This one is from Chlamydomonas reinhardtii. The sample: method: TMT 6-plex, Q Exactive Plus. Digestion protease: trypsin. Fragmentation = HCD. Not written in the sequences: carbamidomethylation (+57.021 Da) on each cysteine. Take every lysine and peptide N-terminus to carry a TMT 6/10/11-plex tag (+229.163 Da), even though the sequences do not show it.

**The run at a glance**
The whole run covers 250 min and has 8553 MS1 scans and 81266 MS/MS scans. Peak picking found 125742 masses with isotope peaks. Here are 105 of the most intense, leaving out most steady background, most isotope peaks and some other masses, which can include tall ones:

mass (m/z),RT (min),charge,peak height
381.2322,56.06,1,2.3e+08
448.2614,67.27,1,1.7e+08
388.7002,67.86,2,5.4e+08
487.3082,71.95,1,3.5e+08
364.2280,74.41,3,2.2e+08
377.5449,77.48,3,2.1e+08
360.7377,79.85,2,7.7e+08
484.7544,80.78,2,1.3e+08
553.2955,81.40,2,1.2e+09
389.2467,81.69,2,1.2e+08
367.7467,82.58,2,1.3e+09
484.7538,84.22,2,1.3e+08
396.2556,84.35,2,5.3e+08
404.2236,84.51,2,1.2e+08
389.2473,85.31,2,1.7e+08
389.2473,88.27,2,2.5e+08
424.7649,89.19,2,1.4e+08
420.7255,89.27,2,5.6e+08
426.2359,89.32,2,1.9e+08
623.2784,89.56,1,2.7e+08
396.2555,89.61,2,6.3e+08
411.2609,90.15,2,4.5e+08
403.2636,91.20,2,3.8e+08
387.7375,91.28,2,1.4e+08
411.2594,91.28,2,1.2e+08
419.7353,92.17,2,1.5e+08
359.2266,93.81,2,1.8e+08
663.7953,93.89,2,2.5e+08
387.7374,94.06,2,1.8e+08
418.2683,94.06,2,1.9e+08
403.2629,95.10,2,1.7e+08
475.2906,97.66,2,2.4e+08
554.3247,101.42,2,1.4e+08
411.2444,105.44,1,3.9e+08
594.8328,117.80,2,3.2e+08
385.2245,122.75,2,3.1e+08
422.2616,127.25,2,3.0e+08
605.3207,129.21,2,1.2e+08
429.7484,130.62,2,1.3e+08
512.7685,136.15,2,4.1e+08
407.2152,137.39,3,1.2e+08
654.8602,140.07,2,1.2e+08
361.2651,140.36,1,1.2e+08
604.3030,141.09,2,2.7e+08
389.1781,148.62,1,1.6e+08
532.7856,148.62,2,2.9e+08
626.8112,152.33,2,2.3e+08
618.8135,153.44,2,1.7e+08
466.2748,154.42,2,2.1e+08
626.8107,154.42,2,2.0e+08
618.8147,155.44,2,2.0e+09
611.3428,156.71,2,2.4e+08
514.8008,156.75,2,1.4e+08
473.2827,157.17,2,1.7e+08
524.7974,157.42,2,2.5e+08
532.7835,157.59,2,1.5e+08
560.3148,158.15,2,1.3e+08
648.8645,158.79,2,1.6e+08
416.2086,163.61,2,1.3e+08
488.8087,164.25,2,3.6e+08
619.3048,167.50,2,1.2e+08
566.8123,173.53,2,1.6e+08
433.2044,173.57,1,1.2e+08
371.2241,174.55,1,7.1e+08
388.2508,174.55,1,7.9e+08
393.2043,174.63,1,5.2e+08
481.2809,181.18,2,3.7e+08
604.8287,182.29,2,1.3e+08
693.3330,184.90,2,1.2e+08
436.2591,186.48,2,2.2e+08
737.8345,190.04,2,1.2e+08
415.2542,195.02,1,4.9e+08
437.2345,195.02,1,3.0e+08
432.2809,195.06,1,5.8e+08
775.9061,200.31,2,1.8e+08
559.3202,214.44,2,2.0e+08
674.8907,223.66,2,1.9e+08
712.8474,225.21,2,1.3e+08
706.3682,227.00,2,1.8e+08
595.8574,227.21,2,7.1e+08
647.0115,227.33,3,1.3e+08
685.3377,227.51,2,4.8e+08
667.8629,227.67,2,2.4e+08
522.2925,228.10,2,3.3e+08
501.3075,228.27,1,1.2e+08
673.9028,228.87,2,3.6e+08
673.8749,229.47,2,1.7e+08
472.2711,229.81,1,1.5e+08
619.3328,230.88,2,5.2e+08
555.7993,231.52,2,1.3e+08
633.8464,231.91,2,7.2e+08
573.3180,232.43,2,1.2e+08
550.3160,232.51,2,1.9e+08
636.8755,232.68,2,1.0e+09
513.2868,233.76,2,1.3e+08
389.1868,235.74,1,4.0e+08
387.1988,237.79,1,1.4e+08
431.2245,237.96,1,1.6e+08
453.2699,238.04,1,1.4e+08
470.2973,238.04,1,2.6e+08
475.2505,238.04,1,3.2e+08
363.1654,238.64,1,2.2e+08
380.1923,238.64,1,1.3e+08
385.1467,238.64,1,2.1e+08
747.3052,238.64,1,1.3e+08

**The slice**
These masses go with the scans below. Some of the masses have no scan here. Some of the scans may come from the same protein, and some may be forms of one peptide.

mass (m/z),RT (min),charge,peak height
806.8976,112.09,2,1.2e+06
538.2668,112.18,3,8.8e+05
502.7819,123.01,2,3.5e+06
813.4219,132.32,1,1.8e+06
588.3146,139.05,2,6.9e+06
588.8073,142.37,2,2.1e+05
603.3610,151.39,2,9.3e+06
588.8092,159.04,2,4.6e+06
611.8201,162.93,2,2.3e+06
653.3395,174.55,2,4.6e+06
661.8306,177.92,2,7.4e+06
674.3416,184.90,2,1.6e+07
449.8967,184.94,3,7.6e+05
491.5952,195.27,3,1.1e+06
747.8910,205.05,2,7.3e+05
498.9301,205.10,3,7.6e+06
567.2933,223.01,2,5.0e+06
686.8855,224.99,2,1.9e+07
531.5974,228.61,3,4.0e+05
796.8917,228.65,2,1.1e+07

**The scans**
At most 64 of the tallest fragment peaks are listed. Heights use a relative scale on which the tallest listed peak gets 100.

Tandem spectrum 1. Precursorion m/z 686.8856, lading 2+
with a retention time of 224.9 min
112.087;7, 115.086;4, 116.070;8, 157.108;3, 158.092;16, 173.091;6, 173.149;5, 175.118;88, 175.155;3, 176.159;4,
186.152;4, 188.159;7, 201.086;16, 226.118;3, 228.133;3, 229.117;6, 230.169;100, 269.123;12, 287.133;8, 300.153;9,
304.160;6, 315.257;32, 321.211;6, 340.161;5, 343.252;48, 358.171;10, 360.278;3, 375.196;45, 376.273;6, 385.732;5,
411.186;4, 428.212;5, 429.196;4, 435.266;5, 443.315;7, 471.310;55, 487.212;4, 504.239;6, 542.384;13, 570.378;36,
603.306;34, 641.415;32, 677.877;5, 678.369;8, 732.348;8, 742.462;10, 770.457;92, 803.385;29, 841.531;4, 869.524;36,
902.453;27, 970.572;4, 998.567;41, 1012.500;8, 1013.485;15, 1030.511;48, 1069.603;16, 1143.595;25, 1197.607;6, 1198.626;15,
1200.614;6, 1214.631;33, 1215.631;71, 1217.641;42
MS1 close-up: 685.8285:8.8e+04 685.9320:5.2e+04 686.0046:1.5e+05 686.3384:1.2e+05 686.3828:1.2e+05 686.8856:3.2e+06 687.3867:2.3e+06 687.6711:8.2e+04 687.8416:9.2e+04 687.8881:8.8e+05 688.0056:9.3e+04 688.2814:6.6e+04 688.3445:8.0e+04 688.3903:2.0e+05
What each peak is:
- 175.118: y1
- 304.160: y2
- 375.196: y3
- 504.239: y4
- 603.306: y5
- 732.348: y6
- 803.385: y7
- 902.453: y8
- 1030.511: y9
- 343.252: b1
- 471.310: b2
- 570.378: b3
- 641.415: b4
- 770.457: b5
- 869.524: b6
- 998.567: b7
- 1069.603: b8
- 157.108: y1-H2O
- 158.092: y1-NH3
- 287.133: y2-NH3
- 358.171: y3-NH3
- 487.212: y4-NH3
- 1012.500: y9-H2O
- 1013.485: y9-NH3
- 315.257: a1
- 443.315: a2
- 542.384: a3
- 742.462: a5
- 841.531: a6
- 970.572: a7
- 677.877: prec-H2O^2+
- 678.369: prec-NH3^2+
- 173.091: int(AE-CO)
- 201.086: int(AE)
- 228.133: int(QV)
- 229.117: int(EV)
- 300.153: int(VAE)
- 428.212: int(QVAE)
- 429.196: int(AEVE)
- 112.087: imm(R-NH3)
- 230.169: cleaved tag
Possible peptides:
1. LQVAEVEAER (confidence 0.99)
Protein: Flagellar associated protein (CHLRE_09g387689v5, A0A2K3DDV4)

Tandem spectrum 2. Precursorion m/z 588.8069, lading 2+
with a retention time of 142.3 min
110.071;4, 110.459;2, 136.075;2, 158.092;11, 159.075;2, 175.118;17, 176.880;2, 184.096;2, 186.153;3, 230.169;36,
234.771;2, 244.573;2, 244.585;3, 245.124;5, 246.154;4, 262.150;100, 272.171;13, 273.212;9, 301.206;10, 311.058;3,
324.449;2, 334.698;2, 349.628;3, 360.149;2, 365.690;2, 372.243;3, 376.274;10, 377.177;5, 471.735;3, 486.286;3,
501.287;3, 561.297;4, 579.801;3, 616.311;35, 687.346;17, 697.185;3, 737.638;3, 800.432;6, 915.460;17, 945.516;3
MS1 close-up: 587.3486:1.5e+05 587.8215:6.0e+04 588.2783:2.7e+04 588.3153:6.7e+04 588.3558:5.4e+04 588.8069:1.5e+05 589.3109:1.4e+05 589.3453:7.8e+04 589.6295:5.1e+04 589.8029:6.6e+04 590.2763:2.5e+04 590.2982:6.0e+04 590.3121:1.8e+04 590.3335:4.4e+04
What each peak is:
- 175.118: y1
- 262.150: y2
- 377.177: y3
- 561.297: y5
- 301.206: b1
- 372.243: b2
- 501.287: b3
- 616.311: b4
- 687.346: b5
- 800.432: b6
- 915.460: b7
- 158.092: y1-NH3
- 245.124: y2-NH3
- 360.149: y3-NH3
- 273.212: a1
- 579.801: prec-H2O^2+
- 230.169: cleaved tag
Possible peptides:
1. AAEDALDSR (confidence 0.99)
Protein: Flagellar associated protein (CHLRE_09g387689v5, A0A2K3DDV4)

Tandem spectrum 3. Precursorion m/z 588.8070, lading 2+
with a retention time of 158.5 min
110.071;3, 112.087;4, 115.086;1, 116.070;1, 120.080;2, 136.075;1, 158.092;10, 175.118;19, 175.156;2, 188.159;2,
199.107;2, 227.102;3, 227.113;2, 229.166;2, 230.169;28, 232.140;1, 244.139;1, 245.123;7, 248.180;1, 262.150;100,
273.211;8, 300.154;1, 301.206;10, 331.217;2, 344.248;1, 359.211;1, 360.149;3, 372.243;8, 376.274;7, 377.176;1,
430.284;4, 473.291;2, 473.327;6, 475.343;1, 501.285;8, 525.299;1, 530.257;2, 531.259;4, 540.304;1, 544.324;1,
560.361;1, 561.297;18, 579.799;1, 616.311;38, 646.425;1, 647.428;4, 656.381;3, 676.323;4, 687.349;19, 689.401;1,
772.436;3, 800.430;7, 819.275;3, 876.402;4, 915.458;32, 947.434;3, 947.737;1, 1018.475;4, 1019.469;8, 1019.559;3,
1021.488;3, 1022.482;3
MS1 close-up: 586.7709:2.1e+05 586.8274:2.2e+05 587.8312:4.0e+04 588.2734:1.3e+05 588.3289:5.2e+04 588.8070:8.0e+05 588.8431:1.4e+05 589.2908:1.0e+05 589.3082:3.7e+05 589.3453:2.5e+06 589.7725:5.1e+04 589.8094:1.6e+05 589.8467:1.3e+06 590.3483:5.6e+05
The same precursor as scan 2, but 16 min later. Recurring here: scan 2's b4, b5, b6, b7, y1, y2, y3 and y5.
What each peak is:
- 175.118: y1
- 262.150: y2
- 377.176: y3
- 561.297: y5
- 676.323: y6
- 876.402: y8
- 301.206: b1
- 372.243: b2
- 501.285: b3
- 616.311: b4
- 687.349: b5
- 800.430: b6
- 915.458: b7
- 158.092: y1-NH3
- 244.139: y2-H2O
- 245.123: y2-NH3
- 360.149: y3-NH3
- 273.211: a1
- 344.248: a2
- 473.291: a3
- 772.436: a6
- 579.799: prec-H2O^2+
- 300.154: int(DAL)
- 112.087: imm(R-NH3)
- 230.169: cleaved tag
Possible peptides:
1. AAEDALDSR (confidence 0.99)
Protein: Flagellar associated protein (CHLRE_09g387689v5, A0A2K3DDV4)

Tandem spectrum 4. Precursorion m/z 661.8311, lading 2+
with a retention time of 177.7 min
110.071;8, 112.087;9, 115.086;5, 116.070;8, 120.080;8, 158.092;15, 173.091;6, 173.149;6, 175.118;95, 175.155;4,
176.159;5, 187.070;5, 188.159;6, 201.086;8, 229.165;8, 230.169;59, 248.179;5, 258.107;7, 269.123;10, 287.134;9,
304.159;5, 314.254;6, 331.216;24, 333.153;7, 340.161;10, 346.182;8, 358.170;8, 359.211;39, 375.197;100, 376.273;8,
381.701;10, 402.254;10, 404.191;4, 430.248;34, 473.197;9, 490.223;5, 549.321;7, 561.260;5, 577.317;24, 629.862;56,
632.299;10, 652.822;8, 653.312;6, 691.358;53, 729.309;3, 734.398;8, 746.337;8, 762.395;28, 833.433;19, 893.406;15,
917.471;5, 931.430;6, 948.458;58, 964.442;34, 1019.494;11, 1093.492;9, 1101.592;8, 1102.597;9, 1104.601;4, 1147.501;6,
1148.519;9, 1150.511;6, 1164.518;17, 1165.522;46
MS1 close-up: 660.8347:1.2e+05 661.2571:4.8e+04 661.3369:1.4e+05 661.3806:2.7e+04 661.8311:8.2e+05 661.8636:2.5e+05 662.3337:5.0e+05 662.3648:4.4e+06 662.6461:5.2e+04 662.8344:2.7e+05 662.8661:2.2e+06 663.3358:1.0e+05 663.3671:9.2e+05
What each peak is:
- 175.118: y1
- 304.159: y2
- 375.197: y3
- 490.223: y4
- 561.260: y5
- 632.299: y6
- 746.337: y7
- 893.406: y8
- 964.442: y9
- 359.211: b1
- 430.248: b2
- 577.317: b3
- 691.358: b4
- 762.395: b5
- 833.433: b6
- 948.458: b7
- 1019.494: b8
- 158.092: y1-NH3
- 287.134: y2-NH3
- 358.170: y3-NH3
- 473.197: y4-NH3
- 729.309: y7-NH3
- 931.430: b7-NH3
- 331.216: a1
- 402.254: a2
- 549.321: a3
- 734.398: a5
- 652.822: prec-H2O^2+
- 653.312: prec-NH3^2+
- 173.091: int(AE-CO)
- 187.070: int(AD)
- 201.086: int(AE)
- 258.107: int(AAD)
- 333.153: int(AFN)
- 404.191: int(AFNA)
- 112.087: imm(R-NH3)
- 120.080: imm(F)
- 230.169: cleaved tag
Possible peptides:
1. EAFNAADAER (confidence 0.99)
Protein: Flagellar associated protein (CHLRE_09g387689v5, A0A2K3DDV4)

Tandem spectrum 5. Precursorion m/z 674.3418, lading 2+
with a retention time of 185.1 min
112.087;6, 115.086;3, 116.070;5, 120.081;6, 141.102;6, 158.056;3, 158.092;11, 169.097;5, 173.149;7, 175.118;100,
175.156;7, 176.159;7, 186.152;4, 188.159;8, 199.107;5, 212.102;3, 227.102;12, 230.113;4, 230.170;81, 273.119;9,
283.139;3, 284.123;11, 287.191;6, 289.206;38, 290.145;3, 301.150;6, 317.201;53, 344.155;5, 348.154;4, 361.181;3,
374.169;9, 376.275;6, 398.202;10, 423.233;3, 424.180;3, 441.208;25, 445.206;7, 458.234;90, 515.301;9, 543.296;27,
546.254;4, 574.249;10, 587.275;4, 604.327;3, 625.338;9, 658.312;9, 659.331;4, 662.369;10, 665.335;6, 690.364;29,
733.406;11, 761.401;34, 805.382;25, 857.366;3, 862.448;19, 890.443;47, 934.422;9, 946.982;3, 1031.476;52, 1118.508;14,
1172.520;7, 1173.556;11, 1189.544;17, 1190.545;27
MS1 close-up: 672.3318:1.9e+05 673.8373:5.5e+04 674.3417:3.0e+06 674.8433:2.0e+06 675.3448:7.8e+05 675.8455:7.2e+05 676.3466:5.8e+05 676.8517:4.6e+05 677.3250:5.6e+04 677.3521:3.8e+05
What each peak is:
- 175.118: y1
- 290.145: y2
- 361.181: y3
- 458.234: y4
- 587.275: y5
- 658.312: y6
- 805.382: y7
- 934.422: y8
- 1031.476: y9
- 317.201: b1
- 543.296: b3
- 690.364: b4
- 761.401: b5
- 890.443: b6
- 1173.556: b9
- 158.092: y1-NH3
- 273.119: y2-NH3
- 344.155: y3-NH3
- 441.208: y4-NH3
- 289.206: a1
- 515.301: a3
- 662.369: a4
- 733.406: a5
- 862.448: a6
- 665.335: prec-H2O^2+
- 141.102: int(PA-CO)
- 169.097: int(PA)
- 199.107: int(PE-CO)
- 227.102: int(PE)
- 284.123: int(PAD)
- 348.154: int(EFA)
- 374.169: int(PEF)
- 445.206: int(PEFA)
- 574.249: int(PEFAE)
- 112.087: imm(R-NH3)
- 120.081: imm(F)
- 230.170: cleaved tag
Possible peptides:
1. SPEFAEPADR (confidence 0.99)
Protein: Flagellar associated protein (CHLRE_09g387689v5, A0A2K3DDV4)

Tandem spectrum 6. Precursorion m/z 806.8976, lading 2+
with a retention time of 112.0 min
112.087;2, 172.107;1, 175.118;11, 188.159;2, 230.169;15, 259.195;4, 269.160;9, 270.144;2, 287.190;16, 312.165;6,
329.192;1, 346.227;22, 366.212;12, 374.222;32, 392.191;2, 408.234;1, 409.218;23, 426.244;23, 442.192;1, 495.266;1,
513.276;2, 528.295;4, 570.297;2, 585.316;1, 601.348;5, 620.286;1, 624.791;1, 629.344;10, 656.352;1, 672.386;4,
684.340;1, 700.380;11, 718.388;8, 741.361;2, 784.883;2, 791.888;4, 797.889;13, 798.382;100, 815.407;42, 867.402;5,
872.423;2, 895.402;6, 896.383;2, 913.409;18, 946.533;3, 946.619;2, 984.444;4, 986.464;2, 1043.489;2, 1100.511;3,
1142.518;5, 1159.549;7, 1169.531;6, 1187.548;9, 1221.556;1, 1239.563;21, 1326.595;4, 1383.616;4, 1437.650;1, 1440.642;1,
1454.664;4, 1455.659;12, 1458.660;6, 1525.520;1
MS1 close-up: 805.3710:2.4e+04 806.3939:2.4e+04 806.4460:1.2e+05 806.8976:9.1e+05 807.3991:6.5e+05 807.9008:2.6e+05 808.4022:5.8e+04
What each peak is:
- 175.118: y1
- 329.192: y3
- 426.244: y4
- 513.276: y5
- 570.297: y6
- 684.340: y8
- 741.361: y9
- 798.382: y10
- 913.409: y11
- 984.444: y12
- 1142.518: y14
- 1239.563: y15
- 620.286: y15^2+
- 1326.595: y16
- 287.190: b1
- 374.222: b2
- 528.295: b4
- 629.344: b5
- 700.380: b6
- 815.407: b7
- 872.423: b8
- 986.464: b10
- 1043.489: b11
- 1100.511: b12
- 1187.548: b13
- 312.165: y3-NH3
- 408.234: y4-H2O
- 409.218: y4-NH3
- 495.266: y5-H2O
- 895.402: y11-H2O
- 896.383: y11-NH3
- 1221.556: y15-H2O
- 1169.531: b13-H2O
- 259.195: a1
- 346.227: a2
- 601.348: a5
- 672.386: a6
- 1159.549: a13
- 797.889: prec-H2O^2+
- 442.192: int(PGTAN(deam))
- 112.087: imm(R-NH3)
- 230.169: cleaved tag
Possible peptides:
1. GSPGTAN(deam)GGGGGSPPGR (confidence 0.99)
Protein: Flagellar associated protein (CHLRE_09g387689v5, A0A2K3DDV4)

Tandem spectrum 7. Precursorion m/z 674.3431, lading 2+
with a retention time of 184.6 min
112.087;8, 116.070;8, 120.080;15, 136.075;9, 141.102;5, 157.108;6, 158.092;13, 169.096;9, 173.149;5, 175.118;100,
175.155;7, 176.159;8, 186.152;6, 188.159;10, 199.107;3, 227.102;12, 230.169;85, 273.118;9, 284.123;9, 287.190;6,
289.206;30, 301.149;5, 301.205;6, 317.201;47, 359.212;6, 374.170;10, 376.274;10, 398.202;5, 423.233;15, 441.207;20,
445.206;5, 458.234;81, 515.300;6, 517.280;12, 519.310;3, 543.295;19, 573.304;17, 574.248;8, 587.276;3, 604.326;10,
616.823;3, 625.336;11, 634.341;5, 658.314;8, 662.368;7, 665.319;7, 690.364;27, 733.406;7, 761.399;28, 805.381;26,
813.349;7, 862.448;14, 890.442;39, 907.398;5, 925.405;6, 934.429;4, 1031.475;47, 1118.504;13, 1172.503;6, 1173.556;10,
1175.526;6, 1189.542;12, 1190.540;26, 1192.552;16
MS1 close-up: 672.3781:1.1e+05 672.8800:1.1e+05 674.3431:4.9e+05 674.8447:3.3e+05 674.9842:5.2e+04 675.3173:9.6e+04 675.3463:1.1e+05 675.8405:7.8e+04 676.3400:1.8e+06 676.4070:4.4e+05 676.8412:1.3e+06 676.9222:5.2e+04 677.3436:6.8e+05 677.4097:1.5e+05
The same precursor as scan 5. The peaks in common include that scan's b9, y1, y4, y5, y6, y7, y8 and y9.
What each peak is:
- 175.118: y1
- 458.234: y4
- 587.276: y5
- 658.314: y6
- 805.381: y7
- 934.429: y8
- 1031.475: y9
- 317.201: b1
- 543.295: b3
- 690.364: b4
- 761.399: b5
- 890.442: b6
- 1173.556: b9
- 157.108: y1-H2O
- 158.092: y1-NH3
- 273.118: y2-NH3
- 441.207: y4-NH3
- 289.206: a1
- 515.300: a3
- 662.368: a4
- 733.406: a5
- 862.448: a6
- 141.102: int(PA-CO)
- 169.096: int(PA)
- 199.107: int(PE-CO)
- 227.102: int(PE)
- 284.123: int(PAD)
- 374.170: int(PEF)
- 445.206: int(PEFA)
- 574.248: int(PEFAE)
- 112.087: imm(R-NH3)
- 120.080: imm(F)
- 230.169: cleaved tag
Possible peptides:
1. SPEFAEPADR (confidence 0.99)
Protein: Flagellar associated protein (CHLRE_09g387689v5, A0A2K3DDV4)

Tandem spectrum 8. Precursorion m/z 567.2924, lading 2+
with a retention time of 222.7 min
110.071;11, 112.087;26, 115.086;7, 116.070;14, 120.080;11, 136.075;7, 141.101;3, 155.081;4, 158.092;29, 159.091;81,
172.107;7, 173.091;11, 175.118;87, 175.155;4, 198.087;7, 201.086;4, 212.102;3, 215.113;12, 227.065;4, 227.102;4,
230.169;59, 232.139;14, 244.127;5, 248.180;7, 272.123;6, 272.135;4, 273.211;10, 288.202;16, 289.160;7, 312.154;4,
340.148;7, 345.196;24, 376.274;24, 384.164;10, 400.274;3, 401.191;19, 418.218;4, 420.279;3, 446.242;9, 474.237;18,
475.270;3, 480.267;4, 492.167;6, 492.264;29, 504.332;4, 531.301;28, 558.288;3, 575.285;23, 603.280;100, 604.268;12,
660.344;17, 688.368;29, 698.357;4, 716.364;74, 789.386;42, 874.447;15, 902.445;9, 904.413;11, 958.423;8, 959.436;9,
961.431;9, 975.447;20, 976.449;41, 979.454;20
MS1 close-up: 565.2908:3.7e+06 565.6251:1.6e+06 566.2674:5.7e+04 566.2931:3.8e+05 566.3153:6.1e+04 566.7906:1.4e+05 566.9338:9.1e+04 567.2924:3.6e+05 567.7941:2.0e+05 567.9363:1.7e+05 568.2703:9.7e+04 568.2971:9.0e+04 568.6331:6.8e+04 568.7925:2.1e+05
What each peak is:
- 175.118: y1
- 232.139: y2
- 418.218: y3
- 531.301: y4
- 660.344: y5
- 789.386: y6
- 345.196: b1
- 474.237: b2
- 603.280: b3
- 716.364: b4
- 902.445: b5
- 158.092: y1-NH3
- 215.113: y2-NH3
- 401.191: y3-NH3
- 698.357: b4-H2O
- 446.242: a2
- 575.285: a3
- 688.368: a4
- 874.447: a5
- 558.288: prec-H2O^2+
- 112.087: imm(R-NH3)
- 159.091: imm(W)
- 230.169: cleaved tag
Possible peptides:
1. DEELWGR (confidence 0.99)
Protein: Flagellar associated protein (CHLRE_09g387689v5, A0A2K3DDV4)

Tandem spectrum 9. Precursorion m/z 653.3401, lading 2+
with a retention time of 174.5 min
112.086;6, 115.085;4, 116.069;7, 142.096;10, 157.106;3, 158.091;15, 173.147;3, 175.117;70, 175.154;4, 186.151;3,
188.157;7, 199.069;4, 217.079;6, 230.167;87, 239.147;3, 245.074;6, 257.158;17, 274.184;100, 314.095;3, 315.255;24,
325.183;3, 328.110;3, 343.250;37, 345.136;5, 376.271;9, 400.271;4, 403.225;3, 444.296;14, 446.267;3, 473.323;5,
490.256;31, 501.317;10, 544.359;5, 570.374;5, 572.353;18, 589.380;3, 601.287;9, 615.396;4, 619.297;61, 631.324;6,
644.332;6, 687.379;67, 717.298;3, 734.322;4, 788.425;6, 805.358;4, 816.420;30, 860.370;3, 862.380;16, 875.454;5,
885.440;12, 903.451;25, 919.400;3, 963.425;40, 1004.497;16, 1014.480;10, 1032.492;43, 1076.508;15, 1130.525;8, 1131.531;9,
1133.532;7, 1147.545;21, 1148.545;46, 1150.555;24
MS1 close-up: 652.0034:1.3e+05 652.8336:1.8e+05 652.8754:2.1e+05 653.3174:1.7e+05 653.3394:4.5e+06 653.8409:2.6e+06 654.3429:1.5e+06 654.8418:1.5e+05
What each peak is:
- 175.117: y1
- 274.184: y2
- 403.225: y3
- 490.256: y4
- 619.297: y5
- 734.322: y6
- 805.358: y7
- 862.380: y8
- 963.425: y9
- 343.250: b1
- 444.296: b2
- 501.317: b3
- 572.353: b4
- 687.379: b5
- 816.420: b6
- 903.451: b7
- 1032.492: b8
- 157.106: y1-H2O
- 158.091: y1-NH3
- 257.158: y2-NH3
- 601.287: y5-H2O
- 717.298: y6-NH3
- 885.440: b7-H2O
- 1014.480: b8-H2O
- 315.255: a1
- 473.323: a3
- 544.359: a4
- 788.425: a6
- 875.454: a7
- 1004.497: a8
- 644.332: prec-H2O^2+
- 199.069: int(ES-H2O)
- 217.079: int(ES)
- 245.074: int(DE)
- 345.136: int(TGAD)
- 112.086: imm(R-NH3)
- 230.167: cleaved tag
Possible peptides:
1. LTGADESEVR (confidence 0.90)
Protein: Flagellar associated protein (CHLRE_09g387689v5, A0A2K3DDV4)

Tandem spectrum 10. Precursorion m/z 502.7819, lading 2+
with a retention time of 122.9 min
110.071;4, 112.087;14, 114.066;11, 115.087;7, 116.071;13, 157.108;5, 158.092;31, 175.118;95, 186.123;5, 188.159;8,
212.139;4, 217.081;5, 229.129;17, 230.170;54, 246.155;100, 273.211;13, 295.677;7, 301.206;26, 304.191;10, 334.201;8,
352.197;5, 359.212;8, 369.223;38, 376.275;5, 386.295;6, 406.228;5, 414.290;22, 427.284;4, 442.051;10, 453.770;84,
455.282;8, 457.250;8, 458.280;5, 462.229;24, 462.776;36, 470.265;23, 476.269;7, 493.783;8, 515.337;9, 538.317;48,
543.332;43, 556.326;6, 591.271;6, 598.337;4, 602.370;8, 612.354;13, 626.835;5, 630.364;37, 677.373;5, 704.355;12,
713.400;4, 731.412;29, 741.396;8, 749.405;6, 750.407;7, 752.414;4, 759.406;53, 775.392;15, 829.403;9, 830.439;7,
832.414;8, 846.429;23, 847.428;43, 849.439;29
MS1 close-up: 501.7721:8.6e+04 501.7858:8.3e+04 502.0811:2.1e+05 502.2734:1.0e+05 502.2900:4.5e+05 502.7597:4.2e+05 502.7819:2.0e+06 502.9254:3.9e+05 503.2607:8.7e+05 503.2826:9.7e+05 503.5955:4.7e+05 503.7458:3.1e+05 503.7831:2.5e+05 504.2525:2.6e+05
What each peak is:
- 175.118: y1
- 246.155: y2
- 462.229: y4
- 591.271: y5
- 704.355: y6
- 301.206: b1
- 414.290: b2
- 543.332: b3
- 630.364: b4
- 759.406: b5
- 830.439: b6
- 157.108: y1-H2O
- 158.092: y1-NH3
- 229.129: y2-NH3
- 612.354: b4-H2O
- 741.396: b5-H2O
- 273.211: a1
- 386.295: a2
- 515.337: a3
- 602.370: a4
- 731.412: a5
- 217.081: int(ES)
- 112.087: imm(R-NH3)
- 230.170: cleaved tag
Possible peptides:
1. ALESEAR (confidence 0.98)
Protein: Flagellar associated protein (CHLRE_09g387689v5, A0A2K3DDV4)

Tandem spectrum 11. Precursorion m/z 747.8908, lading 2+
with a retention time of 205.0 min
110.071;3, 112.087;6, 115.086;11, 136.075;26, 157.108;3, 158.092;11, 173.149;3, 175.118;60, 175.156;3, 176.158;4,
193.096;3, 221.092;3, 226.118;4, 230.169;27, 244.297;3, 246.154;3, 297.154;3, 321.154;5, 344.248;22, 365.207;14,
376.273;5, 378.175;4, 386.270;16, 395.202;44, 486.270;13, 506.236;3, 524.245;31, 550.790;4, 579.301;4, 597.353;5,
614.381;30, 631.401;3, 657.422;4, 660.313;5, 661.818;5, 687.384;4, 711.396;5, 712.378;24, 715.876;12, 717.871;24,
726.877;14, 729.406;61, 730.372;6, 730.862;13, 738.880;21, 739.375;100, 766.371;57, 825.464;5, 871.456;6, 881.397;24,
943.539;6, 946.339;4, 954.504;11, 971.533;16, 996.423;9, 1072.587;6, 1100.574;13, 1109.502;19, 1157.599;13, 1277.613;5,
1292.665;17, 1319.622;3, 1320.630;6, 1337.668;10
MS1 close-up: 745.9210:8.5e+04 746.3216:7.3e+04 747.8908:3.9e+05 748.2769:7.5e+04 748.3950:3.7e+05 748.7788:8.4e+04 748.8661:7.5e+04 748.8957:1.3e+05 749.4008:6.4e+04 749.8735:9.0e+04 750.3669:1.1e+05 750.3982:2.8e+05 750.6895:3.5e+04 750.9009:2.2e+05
What each peak is:
- 175.118: y1
- 395.202: y3
- 524.245: y4
- 766.371: y6
- 881.397: y7
- 996.423: y8
- 1109.502: y9
- 386.270: b1
- 614.381: b3
- 729.406: b4
- 971.533: b6
- 486.270: b6^2+
- 1100.574: b7
- 550.790: b7^2+
- 1157.599: b8
- 579.301: b8^2+
- 157.108: y1-H2O
- 158.092: y1-NH3
- 321.154: y2-NH3
- 378.175: y3-NH3
- 506.236: y4-H2O
- 597.353: b3-NH3
- 711.396: b4-H2O
- 712.378: b4-NH3
- 825.464: b5-NH3
- 954.504: b6-NH3
- 943.539: a6
- 1072.587: a7
- 738.880: prec-H2O^2+
- 739.375: prec-NH3^2+
- 193.096: int(GY-CO)
- 221.092: int(GY)
- 112.087: imm(R-NH3)
- 136.075: imm(Y)
- 230.169: cleaved tag
Possible peptides:
1. RLDDIEEGYR (confidence 0.99)
Protein: Flagellar associated protein (CHLRE_09g387689v5, A0A2K3DDV4)

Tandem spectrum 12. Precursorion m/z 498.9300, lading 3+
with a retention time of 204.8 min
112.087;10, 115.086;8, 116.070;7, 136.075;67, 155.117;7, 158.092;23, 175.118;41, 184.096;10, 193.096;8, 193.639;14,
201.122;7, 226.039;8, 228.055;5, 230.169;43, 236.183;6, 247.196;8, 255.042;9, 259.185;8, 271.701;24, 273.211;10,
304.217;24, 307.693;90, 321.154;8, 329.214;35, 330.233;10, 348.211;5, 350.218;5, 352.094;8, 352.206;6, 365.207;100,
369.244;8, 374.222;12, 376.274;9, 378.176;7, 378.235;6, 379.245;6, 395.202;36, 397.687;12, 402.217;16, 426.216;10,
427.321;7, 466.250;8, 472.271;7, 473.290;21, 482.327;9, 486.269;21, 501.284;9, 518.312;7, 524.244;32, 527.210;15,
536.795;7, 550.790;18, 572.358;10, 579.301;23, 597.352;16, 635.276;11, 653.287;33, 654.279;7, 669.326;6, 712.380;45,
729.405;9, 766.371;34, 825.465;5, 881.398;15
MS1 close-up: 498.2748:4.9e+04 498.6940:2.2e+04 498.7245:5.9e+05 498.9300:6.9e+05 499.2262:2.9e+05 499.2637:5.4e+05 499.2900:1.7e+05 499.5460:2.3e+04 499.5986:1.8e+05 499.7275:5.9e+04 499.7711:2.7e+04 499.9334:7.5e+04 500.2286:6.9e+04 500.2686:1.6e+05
The same neutral mass as scan 11, in a different charge state and at about the same time. Shared peaks include that scan's b6^2+, b7^2+, b8^2+, y1, y3, y4, y6 and y7.
What each peak is:
- 175.118: y1
- 395.202: y3
- 524.244: y4
- 653.287: y5
- 766.371: y6
- 881.398: y7
- 193.639: b1^2+
- 307.693: b3^2+
- 729.405: b4
- 365.207: b4^2+
- 486.269: b6^2+
- 550.790: b7^2+
- 579.301: b8^2+
- 158.092: y1-NH3
- 321.154: y2-NH3
- 378.176: y3-NH3
- 635.276: y5-H2O
- 482.327: b2-NH3
- 597.352: b3-NH3
- 712.380: b4-NH3
- 825.465: b5-NH3
- 112.087: imm(R-NH3)
- 136.075: imm(Y)
- 230.169: cleaved tag
Possible peptides:
1. RLDDIEEGYR (confidence 0.99)
Protein: Flagellar associated protein (CHLRE_09g387689v5, A0A2K3DDV4)

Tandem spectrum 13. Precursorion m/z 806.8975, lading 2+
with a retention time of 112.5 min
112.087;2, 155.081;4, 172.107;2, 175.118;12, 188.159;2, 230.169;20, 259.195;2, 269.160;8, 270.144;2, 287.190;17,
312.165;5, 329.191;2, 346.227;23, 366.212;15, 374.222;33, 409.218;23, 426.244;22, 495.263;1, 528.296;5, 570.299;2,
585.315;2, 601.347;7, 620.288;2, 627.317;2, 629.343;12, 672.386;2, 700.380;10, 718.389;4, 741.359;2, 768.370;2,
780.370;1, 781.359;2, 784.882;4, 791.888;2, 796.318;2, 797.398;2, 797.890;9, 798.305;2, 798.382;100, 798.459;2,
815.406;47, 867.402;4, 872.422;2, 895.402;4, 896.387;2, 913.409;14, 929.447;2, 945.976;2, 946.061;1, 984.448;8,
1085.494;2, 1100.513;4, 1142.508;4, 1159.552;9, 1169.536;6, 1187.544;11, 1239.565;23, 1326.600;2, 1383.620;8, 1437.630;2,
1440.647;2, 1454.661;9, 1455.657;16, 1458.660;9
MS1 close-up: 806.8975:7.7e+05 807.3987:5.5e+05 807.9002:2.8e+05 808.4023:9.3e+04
Same precursor as scan 6. Shared peaks include scan 6's y9, y10, y11, y12, y14, y15, y15^2+ and y16.
What each peak is:
- 175.118: y1
- 329.191: y3
- 426.244: y4
- 570.299: y6
- 627.317: y7
- 741.359: y9
- 798.382: y10
- 913.409: y11
- 984.448: y12
- 1085.494: y13
- 1142.508: y14
- 1239.565: y15
- 620.288: y15^2+
- 1326.600: y16
- 287.190: b1
- 374.222: b2
- 528.296: b4
- 629.343: b5
- 700.380: b6
- 815.406: b7
- 872.422: b8
- 929.447: b9
- 1100.513: b12
- 1187.544: b13
- 312.165: y3-NH3
- 409.218: y4-NH3
- 495.263: y5-H2O
- 780.370: y10-H2O
- 781.359: y10-NH3
- 895.402: y11-H2O
- 896.387: y11-NH3
- 797.398: b7-H2O
- 1169.536: b13-H2O
- 259.195: a1
- 346.227: a2
- 601.347: a5
- 672.386: a6
- 1159.552: a13
- 797.890: prec-H2O^2+
- 155.081: int(PG)
- 112.087: imm(R-NH3)
- 230.169: cleaved tag
Possible peptides:
1. GSPGTAN(deam)GGGGGSPPGR (confidence 0.99)
Protein: Flagellar associated protein (CHLRE_09g387689v5, A0A2K3DDV4)

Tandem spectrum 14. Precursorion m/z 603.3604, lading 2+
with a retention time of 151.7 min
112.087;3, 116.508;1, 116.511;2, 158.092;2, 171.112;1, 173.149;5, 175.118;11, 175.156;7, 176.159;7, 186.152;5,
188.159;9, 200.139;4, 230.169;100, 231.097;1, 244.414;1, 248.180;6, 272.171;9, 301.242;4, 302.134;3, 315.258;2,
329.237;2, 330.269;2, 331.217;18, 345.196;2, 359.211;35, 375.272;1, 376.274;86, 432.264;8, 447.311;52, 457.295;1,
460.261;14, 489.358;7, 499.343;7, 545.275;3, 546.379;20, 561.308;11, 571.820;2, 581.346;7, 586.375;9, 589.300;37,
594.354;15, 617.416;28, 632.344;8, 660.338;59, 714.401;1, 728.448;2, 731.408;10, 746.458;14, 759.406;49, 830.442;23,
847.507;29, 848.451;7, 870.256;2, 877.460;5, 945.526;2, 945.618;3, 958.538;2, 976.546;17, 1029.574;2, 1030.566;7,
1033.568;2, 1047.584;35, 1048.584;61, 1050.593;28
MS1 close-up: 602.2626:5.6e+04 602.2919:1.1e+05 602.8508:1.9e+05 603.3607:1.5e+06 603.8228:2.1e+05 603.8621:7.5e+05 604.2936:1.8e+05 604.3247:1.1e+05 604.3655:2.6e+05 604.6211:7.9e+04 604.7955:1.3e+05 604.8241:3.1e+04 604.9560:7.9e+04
What each peak is:
- 376.274: y1
- 447.311: y2
- 546.379: y3
- 617.416: y4
- 746.458: y5
- 847.507: y6
- 359.211: b1
- 460.261: b2
- 589.300: b3
- 660.338: b4
- 759.406: b5
- 830.442: b6
- 728.448: y5-H2O
- 331.217: a1
- 432.264: a2
- 561.308: a3
- 632.344: a4
- 731.408: a5
- 594.354: prec-H2O^2+
- 171.112: int(AV)
- 231.097: int(TE)
- 302.134: int(TEA)
- 230.169: cleaved tag
Possible peptides:
1. ETEAVAK (confidence 0.99)
Protein: Flagellar associated protein (CHLRE_09g387689v5, A0A2K3DDV4)

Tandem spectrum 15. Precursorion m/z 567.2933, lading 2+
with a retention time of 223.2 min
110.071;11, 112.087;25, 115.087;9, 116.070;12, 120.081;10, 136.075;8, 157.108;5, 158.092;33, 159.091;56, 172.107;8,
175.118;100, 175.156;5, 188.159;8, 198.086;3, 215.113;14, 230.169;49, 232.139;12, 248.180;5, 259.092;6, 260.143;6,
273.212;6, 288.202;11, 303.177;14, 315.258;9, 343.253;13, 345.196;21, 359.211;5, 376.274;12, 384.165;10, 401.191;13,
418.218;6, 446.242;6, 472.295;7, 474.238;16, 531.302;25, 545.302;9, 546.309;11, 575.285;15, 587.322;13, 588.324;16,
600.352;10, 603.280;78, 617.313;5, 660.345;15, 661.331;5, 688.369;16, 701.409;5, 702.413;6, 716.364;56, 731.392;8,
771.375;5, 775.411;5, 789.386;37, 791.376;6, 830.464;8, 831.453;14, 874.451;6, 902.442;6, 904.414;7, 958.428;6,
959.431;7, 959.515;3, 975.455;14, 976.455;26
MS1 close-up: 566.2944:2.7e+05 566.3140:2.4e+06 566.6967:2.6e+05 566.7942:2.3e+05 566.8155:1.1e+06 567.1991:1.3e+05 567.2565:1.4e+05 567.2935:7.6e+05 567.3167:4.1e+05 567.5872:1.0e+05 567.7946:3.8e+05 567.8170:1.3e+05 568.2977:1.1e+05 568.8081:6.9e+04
The same precursor as scan 8. Recurring here: that scan's b4, b5, y1, y2, y3, y4, y5 and y6.
What each peak is:
- 175.118: y1
- 232.139: y2
- 418.218: y3
- 531.302: y4
- 660.345: y5
- 789.386: y6
- 345.196: b1
- 474.238: b2
- 603.280: b3
- 716.364: b4
- 902.442: b5
- 157.108: y1-H2O
- 158.092: y1-NH3
- 215.113: y2-NH3
- 401.191: y3-NH3
- 771.375: y6-H2O
- 446.242: a2
- 575.285: a3
- 688.369: a4
- 874.451: a5
- 259.092: int(EE)
- 112.087: imm(R-NH3)
- 159.091: imm(W)
- 230.169: cleaved tag
Possible peptides:
1. DEELWGR (confidence 0.99)
Protein: Flagellar associated protein (CHLRE_09g387689v5, A0A2K3DDV4)

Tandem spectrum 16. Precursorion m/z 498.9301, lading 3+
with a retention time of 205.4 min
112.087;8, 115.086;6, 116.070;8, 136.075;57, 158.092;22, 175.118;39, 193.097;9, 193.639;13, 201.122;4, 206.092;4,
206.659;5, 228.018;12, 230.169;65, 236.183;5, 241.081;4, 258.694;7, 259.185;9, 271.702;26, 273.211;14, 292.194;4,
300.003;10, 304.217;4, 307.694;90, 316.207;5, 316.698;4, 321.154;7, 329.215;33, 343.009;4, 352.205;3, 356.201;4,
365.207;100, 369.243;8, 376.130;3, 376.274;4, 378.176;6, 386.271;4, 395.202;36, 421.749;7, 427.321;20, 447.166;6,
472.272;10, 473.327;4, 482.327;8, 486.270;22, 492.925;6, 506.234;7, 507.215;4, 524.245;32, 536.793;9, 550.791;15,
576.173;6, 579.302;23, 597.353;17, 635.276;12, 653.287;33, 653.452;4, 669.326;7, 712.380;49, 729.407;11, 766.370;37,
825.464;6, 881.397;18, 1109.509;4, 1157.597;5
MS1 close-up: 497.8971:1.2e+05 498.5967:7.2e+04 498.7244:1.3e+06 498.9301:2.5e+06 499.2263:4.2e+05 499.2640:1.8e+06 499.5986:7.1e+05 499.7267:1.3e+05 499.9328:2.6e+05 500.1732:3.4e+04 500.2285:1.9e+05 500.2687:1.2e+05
Same precursor as scan 12. The peaks in common include that scan's b7^2+, b8^2+, y1, y3, y4, y5, y6 and y7.
What each peak is:
- 175.118: y1
- 395.202: y3
- 524.245: y4
- 653.287: y5
- 766.370: y6
- 881.397: y7
- 1109.509: y9
- 386.271: b1
- 193.639: b1^2+
- 307.694: b3^2+
- 729.407: b4
- 365.207: b4^2+
- 421.749: b5^2+
- 486.270: b6^2+
- 550.791: b7^2+
- 1157.597: b8
- 579.302: b8^2+
- 158.092: y1-NH3
- 321.154: y2-NH3
- 378.176: y3-NH3
- 506.234: y4-H2O
- 507.215: y4-NH3
- 635.276: y5-H2O
- 482.327: b2-NH3
- 597.353: b3-NH3
- 712.380: b4-NH3
- 356.201: b4-H2O^2+
- 825.464: b5-NH3
- 492.925: prec-H2O^3+
- 112.087: imm(R-NH3)
- 136.075: imm(Y)
- 230.169: cleaved tag
Possible peptides:
1. RLDDIEEGYR (confidence 0.99)
Protein: Flagellar associated protein (CHLRE_09g387689v5, A0A2K3DDV4)

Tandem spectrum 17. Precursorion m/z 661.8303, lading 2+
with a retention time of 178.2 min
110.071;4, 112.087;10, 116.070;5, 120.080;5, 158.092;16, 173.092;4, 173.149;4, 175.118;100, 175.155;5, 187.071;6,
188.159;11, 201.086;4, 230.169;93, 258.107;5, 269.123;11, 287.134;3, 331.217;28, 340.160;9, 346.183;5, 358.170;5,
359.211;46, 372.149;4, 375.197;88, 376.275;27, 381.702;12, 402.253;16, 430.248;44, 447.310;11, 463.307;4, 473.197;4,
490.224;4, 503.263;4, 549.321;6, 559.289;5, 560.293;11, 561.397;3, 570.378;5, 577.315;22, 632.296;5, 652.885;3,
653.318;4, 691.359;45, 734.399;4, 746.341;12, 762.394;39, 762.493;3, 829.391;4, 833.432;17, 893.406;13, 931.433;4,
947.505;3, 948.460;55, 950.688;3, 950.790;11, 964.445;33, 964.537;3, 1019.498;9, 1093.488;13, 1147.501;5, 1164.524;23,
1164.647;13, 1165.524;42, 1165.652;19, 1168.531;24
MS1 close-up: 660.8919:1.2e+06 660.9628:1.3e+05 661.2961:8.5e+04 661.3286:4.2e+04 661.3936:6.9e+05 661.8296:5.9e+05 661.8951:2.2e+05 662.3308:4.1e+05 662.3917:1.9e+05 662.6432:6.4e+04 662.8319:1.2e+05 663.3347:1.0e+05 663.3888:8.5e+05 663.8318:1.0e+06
The same precursor as scan 4. Recurring here: that scan's b8, y1, y3, y4, y6, y7, y8 and y9.
What each peak is:
- 175.118: y1
- 375.197: y3
- 490.224: y4
- 632.296: y6
- 746.341: y7
- 893.406: y8
- 964.445: y9
- 359.211: b1
- 430.248: b2
- 577.315: b3
- 691.359: b4
- 762.394: b5
- 833.432: b6
- 948.460: b7
- 1019.498: b8
- 158.092: y1-NH3
- 287.134: y2-NH3
- 358.170: y3-NH3
- 473.197: y4-NH3
- 931.433: b7-NH3
- 331.217: a1
- 402.253: a2
- 549.321: a3
- 734.399: a5
- 653.318: prec-NH3^2+
- 173.092: int(AE-CO)
- 187.071: int(AD)
- 201.086: int(AE)
- 258.107: int(AAD)
- 372.149: int(NAAD)
- 112.087: imm(R-NH3)
- 120.080: imm(F)
- 230.169: cleaved tag
Possible peptides:
1. EAFNAADAER (confidence 0.99)
Protein: Flagellar associated protein (CHLRE_09g387689v5, A0A2K3DDV4)

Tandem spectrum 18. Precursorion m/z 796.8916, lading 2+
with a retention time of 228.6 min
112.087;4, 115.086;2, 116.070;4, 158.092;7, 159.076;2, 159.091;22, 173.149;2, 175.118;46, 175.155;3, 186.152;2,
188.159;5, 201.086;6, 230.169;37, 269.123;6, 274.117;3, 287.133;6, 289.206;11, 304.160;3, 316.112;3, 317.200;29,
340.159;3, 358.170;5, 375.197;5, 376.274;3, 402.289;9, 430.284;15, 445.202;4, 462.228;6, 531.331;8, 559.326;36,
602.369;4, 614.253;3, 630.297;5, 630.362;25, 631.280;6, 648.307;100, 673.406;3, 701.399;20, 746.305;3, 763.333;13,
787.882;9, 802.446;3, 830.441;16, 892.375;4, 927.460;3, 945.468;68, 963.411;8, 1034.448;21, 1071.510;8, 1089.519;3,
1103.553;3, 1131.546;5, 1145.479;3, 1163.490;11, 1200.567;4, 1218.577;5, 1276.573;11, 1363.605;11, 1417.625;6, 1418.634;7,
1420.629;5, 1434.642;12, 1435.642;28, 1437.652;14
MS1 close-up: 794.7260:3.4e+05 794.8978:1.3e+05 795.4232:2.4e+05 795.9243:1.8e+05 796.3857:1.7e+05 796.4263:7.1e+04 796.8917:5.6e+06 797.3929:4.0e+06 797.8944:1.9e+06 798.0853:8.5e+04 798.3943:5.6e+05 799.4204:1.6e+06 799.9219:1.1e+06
What each peak is:
- 175.118: y1
- 304.160: y2
- 375.197: y3
- 462.228: y4
- 648.307: y5
- 763.333: y6
- 892.375: y7
- 963.411: y8
- 1034.448: y9
- 1163.490: y10
- 1276.573: y11
- 317.200: b1
- 430.284: b2
- 559.326: b3
- 630.362: b4
- 701.399: b5
- 830.441: b6
- 945.468: b7
- 1131.546: b8
- 1218.577: b9
- 158.092: y1-NH3
- 287.133: y2-NH3
- 358.170: y3-NH3
- 445.202: y4-NH3
- 630.297: y5-H2O
- 631.280: y5-NH3
- 746.305: y6-NH3
- 1145.479: y10-H2O
- 927.460: b7-H2O
- 1200.567: b9-H2O
- 289.206: a1
- 402.289: a2
- 531.331: a3
- 602.369: a4
- 673.406: a5
- 802.446: a6
- 1103.553: a8
- 787.882: prec-H2O^2+
- 159.076: int(SA)
- 201.086: int(EA)
- 274.117: int(WS)
- 316.112: int(AED)
- 112.087: imm(R-NH3)
- 159.091: imm(W)
- 230.169: cleaved tag
Possible peptides:
1. SLEAAEDWSAER (confidence 0.99)
Protein: Flagellar associated protein (CHLRE_09g387689v5, A0A2K3DDV4)

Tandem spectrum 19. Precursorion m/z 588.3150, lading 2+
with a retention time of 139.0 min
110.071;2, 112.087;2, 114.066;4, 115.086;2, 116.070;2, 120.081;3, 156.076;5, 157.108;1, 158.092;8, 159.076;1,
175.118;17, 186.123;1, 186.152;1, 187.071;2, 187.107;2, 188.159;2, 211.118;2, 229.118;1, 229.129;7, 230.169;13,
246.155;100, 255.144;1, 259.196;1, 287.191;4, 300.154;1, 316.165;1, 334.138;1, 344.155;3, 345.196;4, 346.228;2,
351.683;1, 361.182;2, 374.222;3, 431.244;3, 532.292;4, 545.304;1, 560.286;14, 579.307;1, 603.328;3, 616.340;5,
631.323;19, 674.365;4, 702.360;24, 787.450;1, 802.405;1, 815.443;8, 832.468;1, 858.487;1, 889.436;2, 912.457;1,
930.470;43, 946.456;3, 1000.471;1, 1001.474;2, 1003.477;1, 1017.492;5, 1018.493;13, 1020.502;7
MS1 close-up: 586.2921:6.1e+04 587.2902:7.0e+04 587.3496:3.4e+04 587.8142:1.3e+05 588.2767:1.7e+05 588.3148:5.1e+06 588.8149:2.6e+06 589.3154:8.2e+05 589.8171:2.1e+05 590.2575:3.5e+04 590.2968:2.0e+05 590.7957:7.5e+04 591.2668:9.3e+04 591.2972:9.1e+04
What each peak is:
- 175.118: y1
- 246.155: y2
- 361.182: y3
- 545.304: y5
- 616.340: y6
- 802.405: y8
- 889.436: y9
- 287.191: b1
- 374.222: b2
- 431.244: b3
- 560.286: b4
- 631.323: b5
- 702.360: b6
- 815.443: b7
- 930.470: b8
- 157.108: y1-H2O
- 158.092: y1-NH3
- 229.129: y2-NH3
- 344.155: y3-NH3
- 912.457: b8-H2O
- 259.196: a1
- 346.228: a2
- 532.292: a4
- 603.328: a5
- 674.365: a6
- 787.450: a7
- 579.307: prec-H2O^2+
- 159.076: int(GE-CO)
- 187.071: int(GE)
- 229.118: int(LD)
- 300.154: int(ALD)
- 112.087: imm(R-NH3)
- 230.169: cleaved tag
Possible peptides:
1. GSGEAALDAR (confidence 0.99)
Protein: Flagellar associated protein (CHLRE_09g387689v5, A0A2K3DDV4)

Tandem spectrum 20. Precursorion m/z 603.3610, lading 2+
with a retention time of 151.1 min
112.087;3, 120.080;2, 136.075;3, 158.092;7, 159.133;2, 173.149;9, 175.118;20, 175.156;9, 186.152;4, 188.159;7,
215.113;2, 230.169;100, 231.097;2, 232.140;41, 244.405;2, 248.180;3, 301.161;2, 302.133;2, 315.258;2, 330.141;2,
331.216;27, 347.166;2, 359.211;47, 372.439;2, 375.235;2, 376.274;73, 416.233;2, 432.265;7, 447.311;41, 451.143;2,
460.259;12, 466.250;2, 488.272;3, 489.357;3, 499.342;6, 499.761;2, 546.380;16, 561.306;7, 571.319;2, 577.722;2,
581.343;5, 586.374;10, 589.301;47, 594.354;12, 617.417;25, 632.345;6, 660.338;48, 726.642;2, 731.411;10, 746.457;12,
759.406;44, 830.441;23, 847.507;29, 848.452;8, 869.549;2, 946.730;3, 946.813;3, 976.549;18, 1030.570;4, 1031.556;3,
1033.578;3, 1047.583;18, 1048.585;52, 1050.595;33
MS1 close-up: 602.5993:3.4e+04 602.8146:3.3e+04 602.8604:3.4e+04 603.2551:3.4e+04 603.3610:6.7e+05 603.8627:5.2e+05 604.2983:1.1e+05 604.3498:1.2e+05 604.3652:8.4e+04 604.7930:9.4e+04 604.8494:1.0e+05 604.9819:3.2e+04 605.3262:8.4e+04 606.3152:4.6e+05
Same precursor as scan 14. Recurring here: scan 14's b5, b6, y1, y2, y3, y4, y5 and y6.
What each peak is:
- 376.274: y1
- 447.311: y2
- 546.380: y3
- 617.417: y4
- 746.457: y5
- 847.507: y6
- 359.211: b1
- 460.259: b2
- 589.301: b3
- 660.338: b4
- 759.406: b5
- 830.441: b6
- 331.216: a1
- 432.265: a2
- 561.306: a3
- 632.345: a4
- 731.411: a5
- 594.354: prec-H2O^2+
- 231.097: int(TE)
- 302.133: int(TEA)
- 230.169: cleaved tag
Possible peptides:
1. ETEAVAK (confidence 0.99)
Protein: Flagellar associated protein (CHLRE_09g387689v5, A0A2K3DDV4)

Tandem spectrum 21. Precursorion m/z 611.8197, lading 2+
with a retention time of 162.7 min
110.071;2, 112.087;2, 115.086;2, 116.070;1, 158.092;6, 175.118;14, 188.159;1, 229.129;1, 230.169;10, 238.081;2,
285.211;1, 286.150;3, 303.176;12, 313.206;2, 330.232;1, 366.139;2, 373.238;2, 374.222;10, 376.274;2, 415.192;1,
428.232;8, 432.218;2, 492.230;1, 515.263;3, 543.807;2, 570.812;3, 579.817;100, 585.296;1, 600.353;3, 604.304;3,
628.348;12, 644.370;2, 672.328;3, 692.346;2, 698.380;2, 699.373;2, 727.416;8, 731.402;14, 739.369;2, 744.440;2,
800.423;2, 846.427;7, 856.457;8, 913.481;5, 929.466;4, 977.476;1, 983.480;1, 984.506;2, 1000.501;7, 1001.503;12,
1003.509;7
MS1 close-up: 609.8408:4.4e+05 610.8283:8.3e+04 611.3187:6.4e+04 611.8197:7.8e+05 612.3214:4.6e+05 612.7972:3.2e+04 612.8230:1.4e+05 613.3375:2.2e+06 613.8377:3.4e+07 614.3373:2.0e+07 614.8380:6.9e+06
What each peak is:
- 175.118: y1
- 303.176: y3
- 432.218: y4
- 644.370: y6
- 731.402: y7
- 846.427: y8
- 492.230: b2
- 692.346: b4
- 977.476: b7
- 158.092: y1-NH3
- 229.129: y2-NH3
- 286.150: y3-NH3
- 415.192: y4-NH3
- 428.232: b2-CH4SO
- 515.263: b3-CH4SO
- 628.348: b4-CH4SO
- 727.416: b5-CH4SO
- 856.457: b6-CH4SO
- 913.481: b7-CH4SO
- 579.817: prec-CH4SO^2+
- 112.087: imm(R-NH3)
- 230.169: cleaved tag
Possible peptides:
1. M(ox)DSLVEGAR (confidence 0.99)
Protein: Flagellar associated protein (CHLRE_09g387689v5, A0A2K3DDV4)

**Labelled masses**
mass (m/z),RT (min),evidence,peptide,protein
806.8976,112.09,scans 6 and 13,GSPGTAN(deam)GGGGGSPPGR,Flagellar associated protein (A0A2K3DDV4)
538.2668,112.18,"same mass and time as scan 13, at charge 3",GSPGTAN(deam)GGGGGSPPGR,Flagellar associated protein (A0A2K3DDV4)
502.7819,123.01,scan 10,ALESEAR,Flagellar associated protein (A0A2K3DDV4)
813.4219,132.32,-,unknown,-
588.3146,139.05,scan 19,GSGEAALDAR,Flagellar associated protein (A0A2K3DDV4)
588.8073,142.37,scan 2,AAEDALDSR,Flagellar associated protein (A0A2K3DDV4)
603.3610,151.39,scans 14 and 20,ETEAVAK,Flagellar associated protein (A0A2K3DDV4)
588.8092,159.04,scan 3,AAEDALDSR,Flagellar associated protein (A0A2K3DDV4)
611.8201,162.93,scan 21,M(ox)DSLVEGAR,Flagellar associated protein (A0A2K3DDV4)
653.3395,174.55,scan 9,LTGADESEVR,Flagellar associated protein (A0A2K3DDV4)
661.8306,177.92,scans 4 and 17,EAFNAADAER,Flagellar associated protein (A0A2K3DDV4)
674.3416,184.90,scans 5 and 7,SPEFAEPADR,Flagellar associated protein (A0A2K3DDV4)
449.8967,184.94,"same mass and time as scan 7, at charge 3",SPEFAEPADR,Flagellar associated protein (A0A2K3DDV4)
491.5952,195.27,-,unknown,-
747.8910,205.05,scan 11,RLDDIEEGYR,Flagellar associated protein (A0A2K3DDV4)
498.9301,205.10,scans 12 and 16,RLDDIEEGYR,Flagellar associated protein (A0A2K3DDV4)
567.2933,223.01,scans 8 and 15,DEELWGR,Flagellar associated protein (A0A2K3DDV4)
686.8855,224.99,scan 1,LQVAEVEAER,Flagellar associated protein (A0A2K3DDV4)
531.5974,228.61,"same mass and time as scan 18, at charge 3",SLEAAEDWSAER,Flagellar associated protein (A0A2K3DDV4)
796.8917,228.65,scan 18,SLEAAEDWSAER,Flagellar associated protein (A0A2K3DDV4)

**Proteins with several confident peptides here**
- Scans 1, 2, 3, 4, 5, 6, 7, 8, 9, 10, 11, 12, 13, 14, 15, 16, 17, 18, 19, 20 and 21: 13 peptides of Flagellar associated protein (CHLRE_09g387689v5, A0A2K3DDV4). These scans cover residues 262-271, 302-311, 376-384, 468-477, 485-494, 508-517, 524-533, 732-743, 808-814, 958-966, 1073-1089, 1231-1237 and 1620-1626 of its 1638 residues.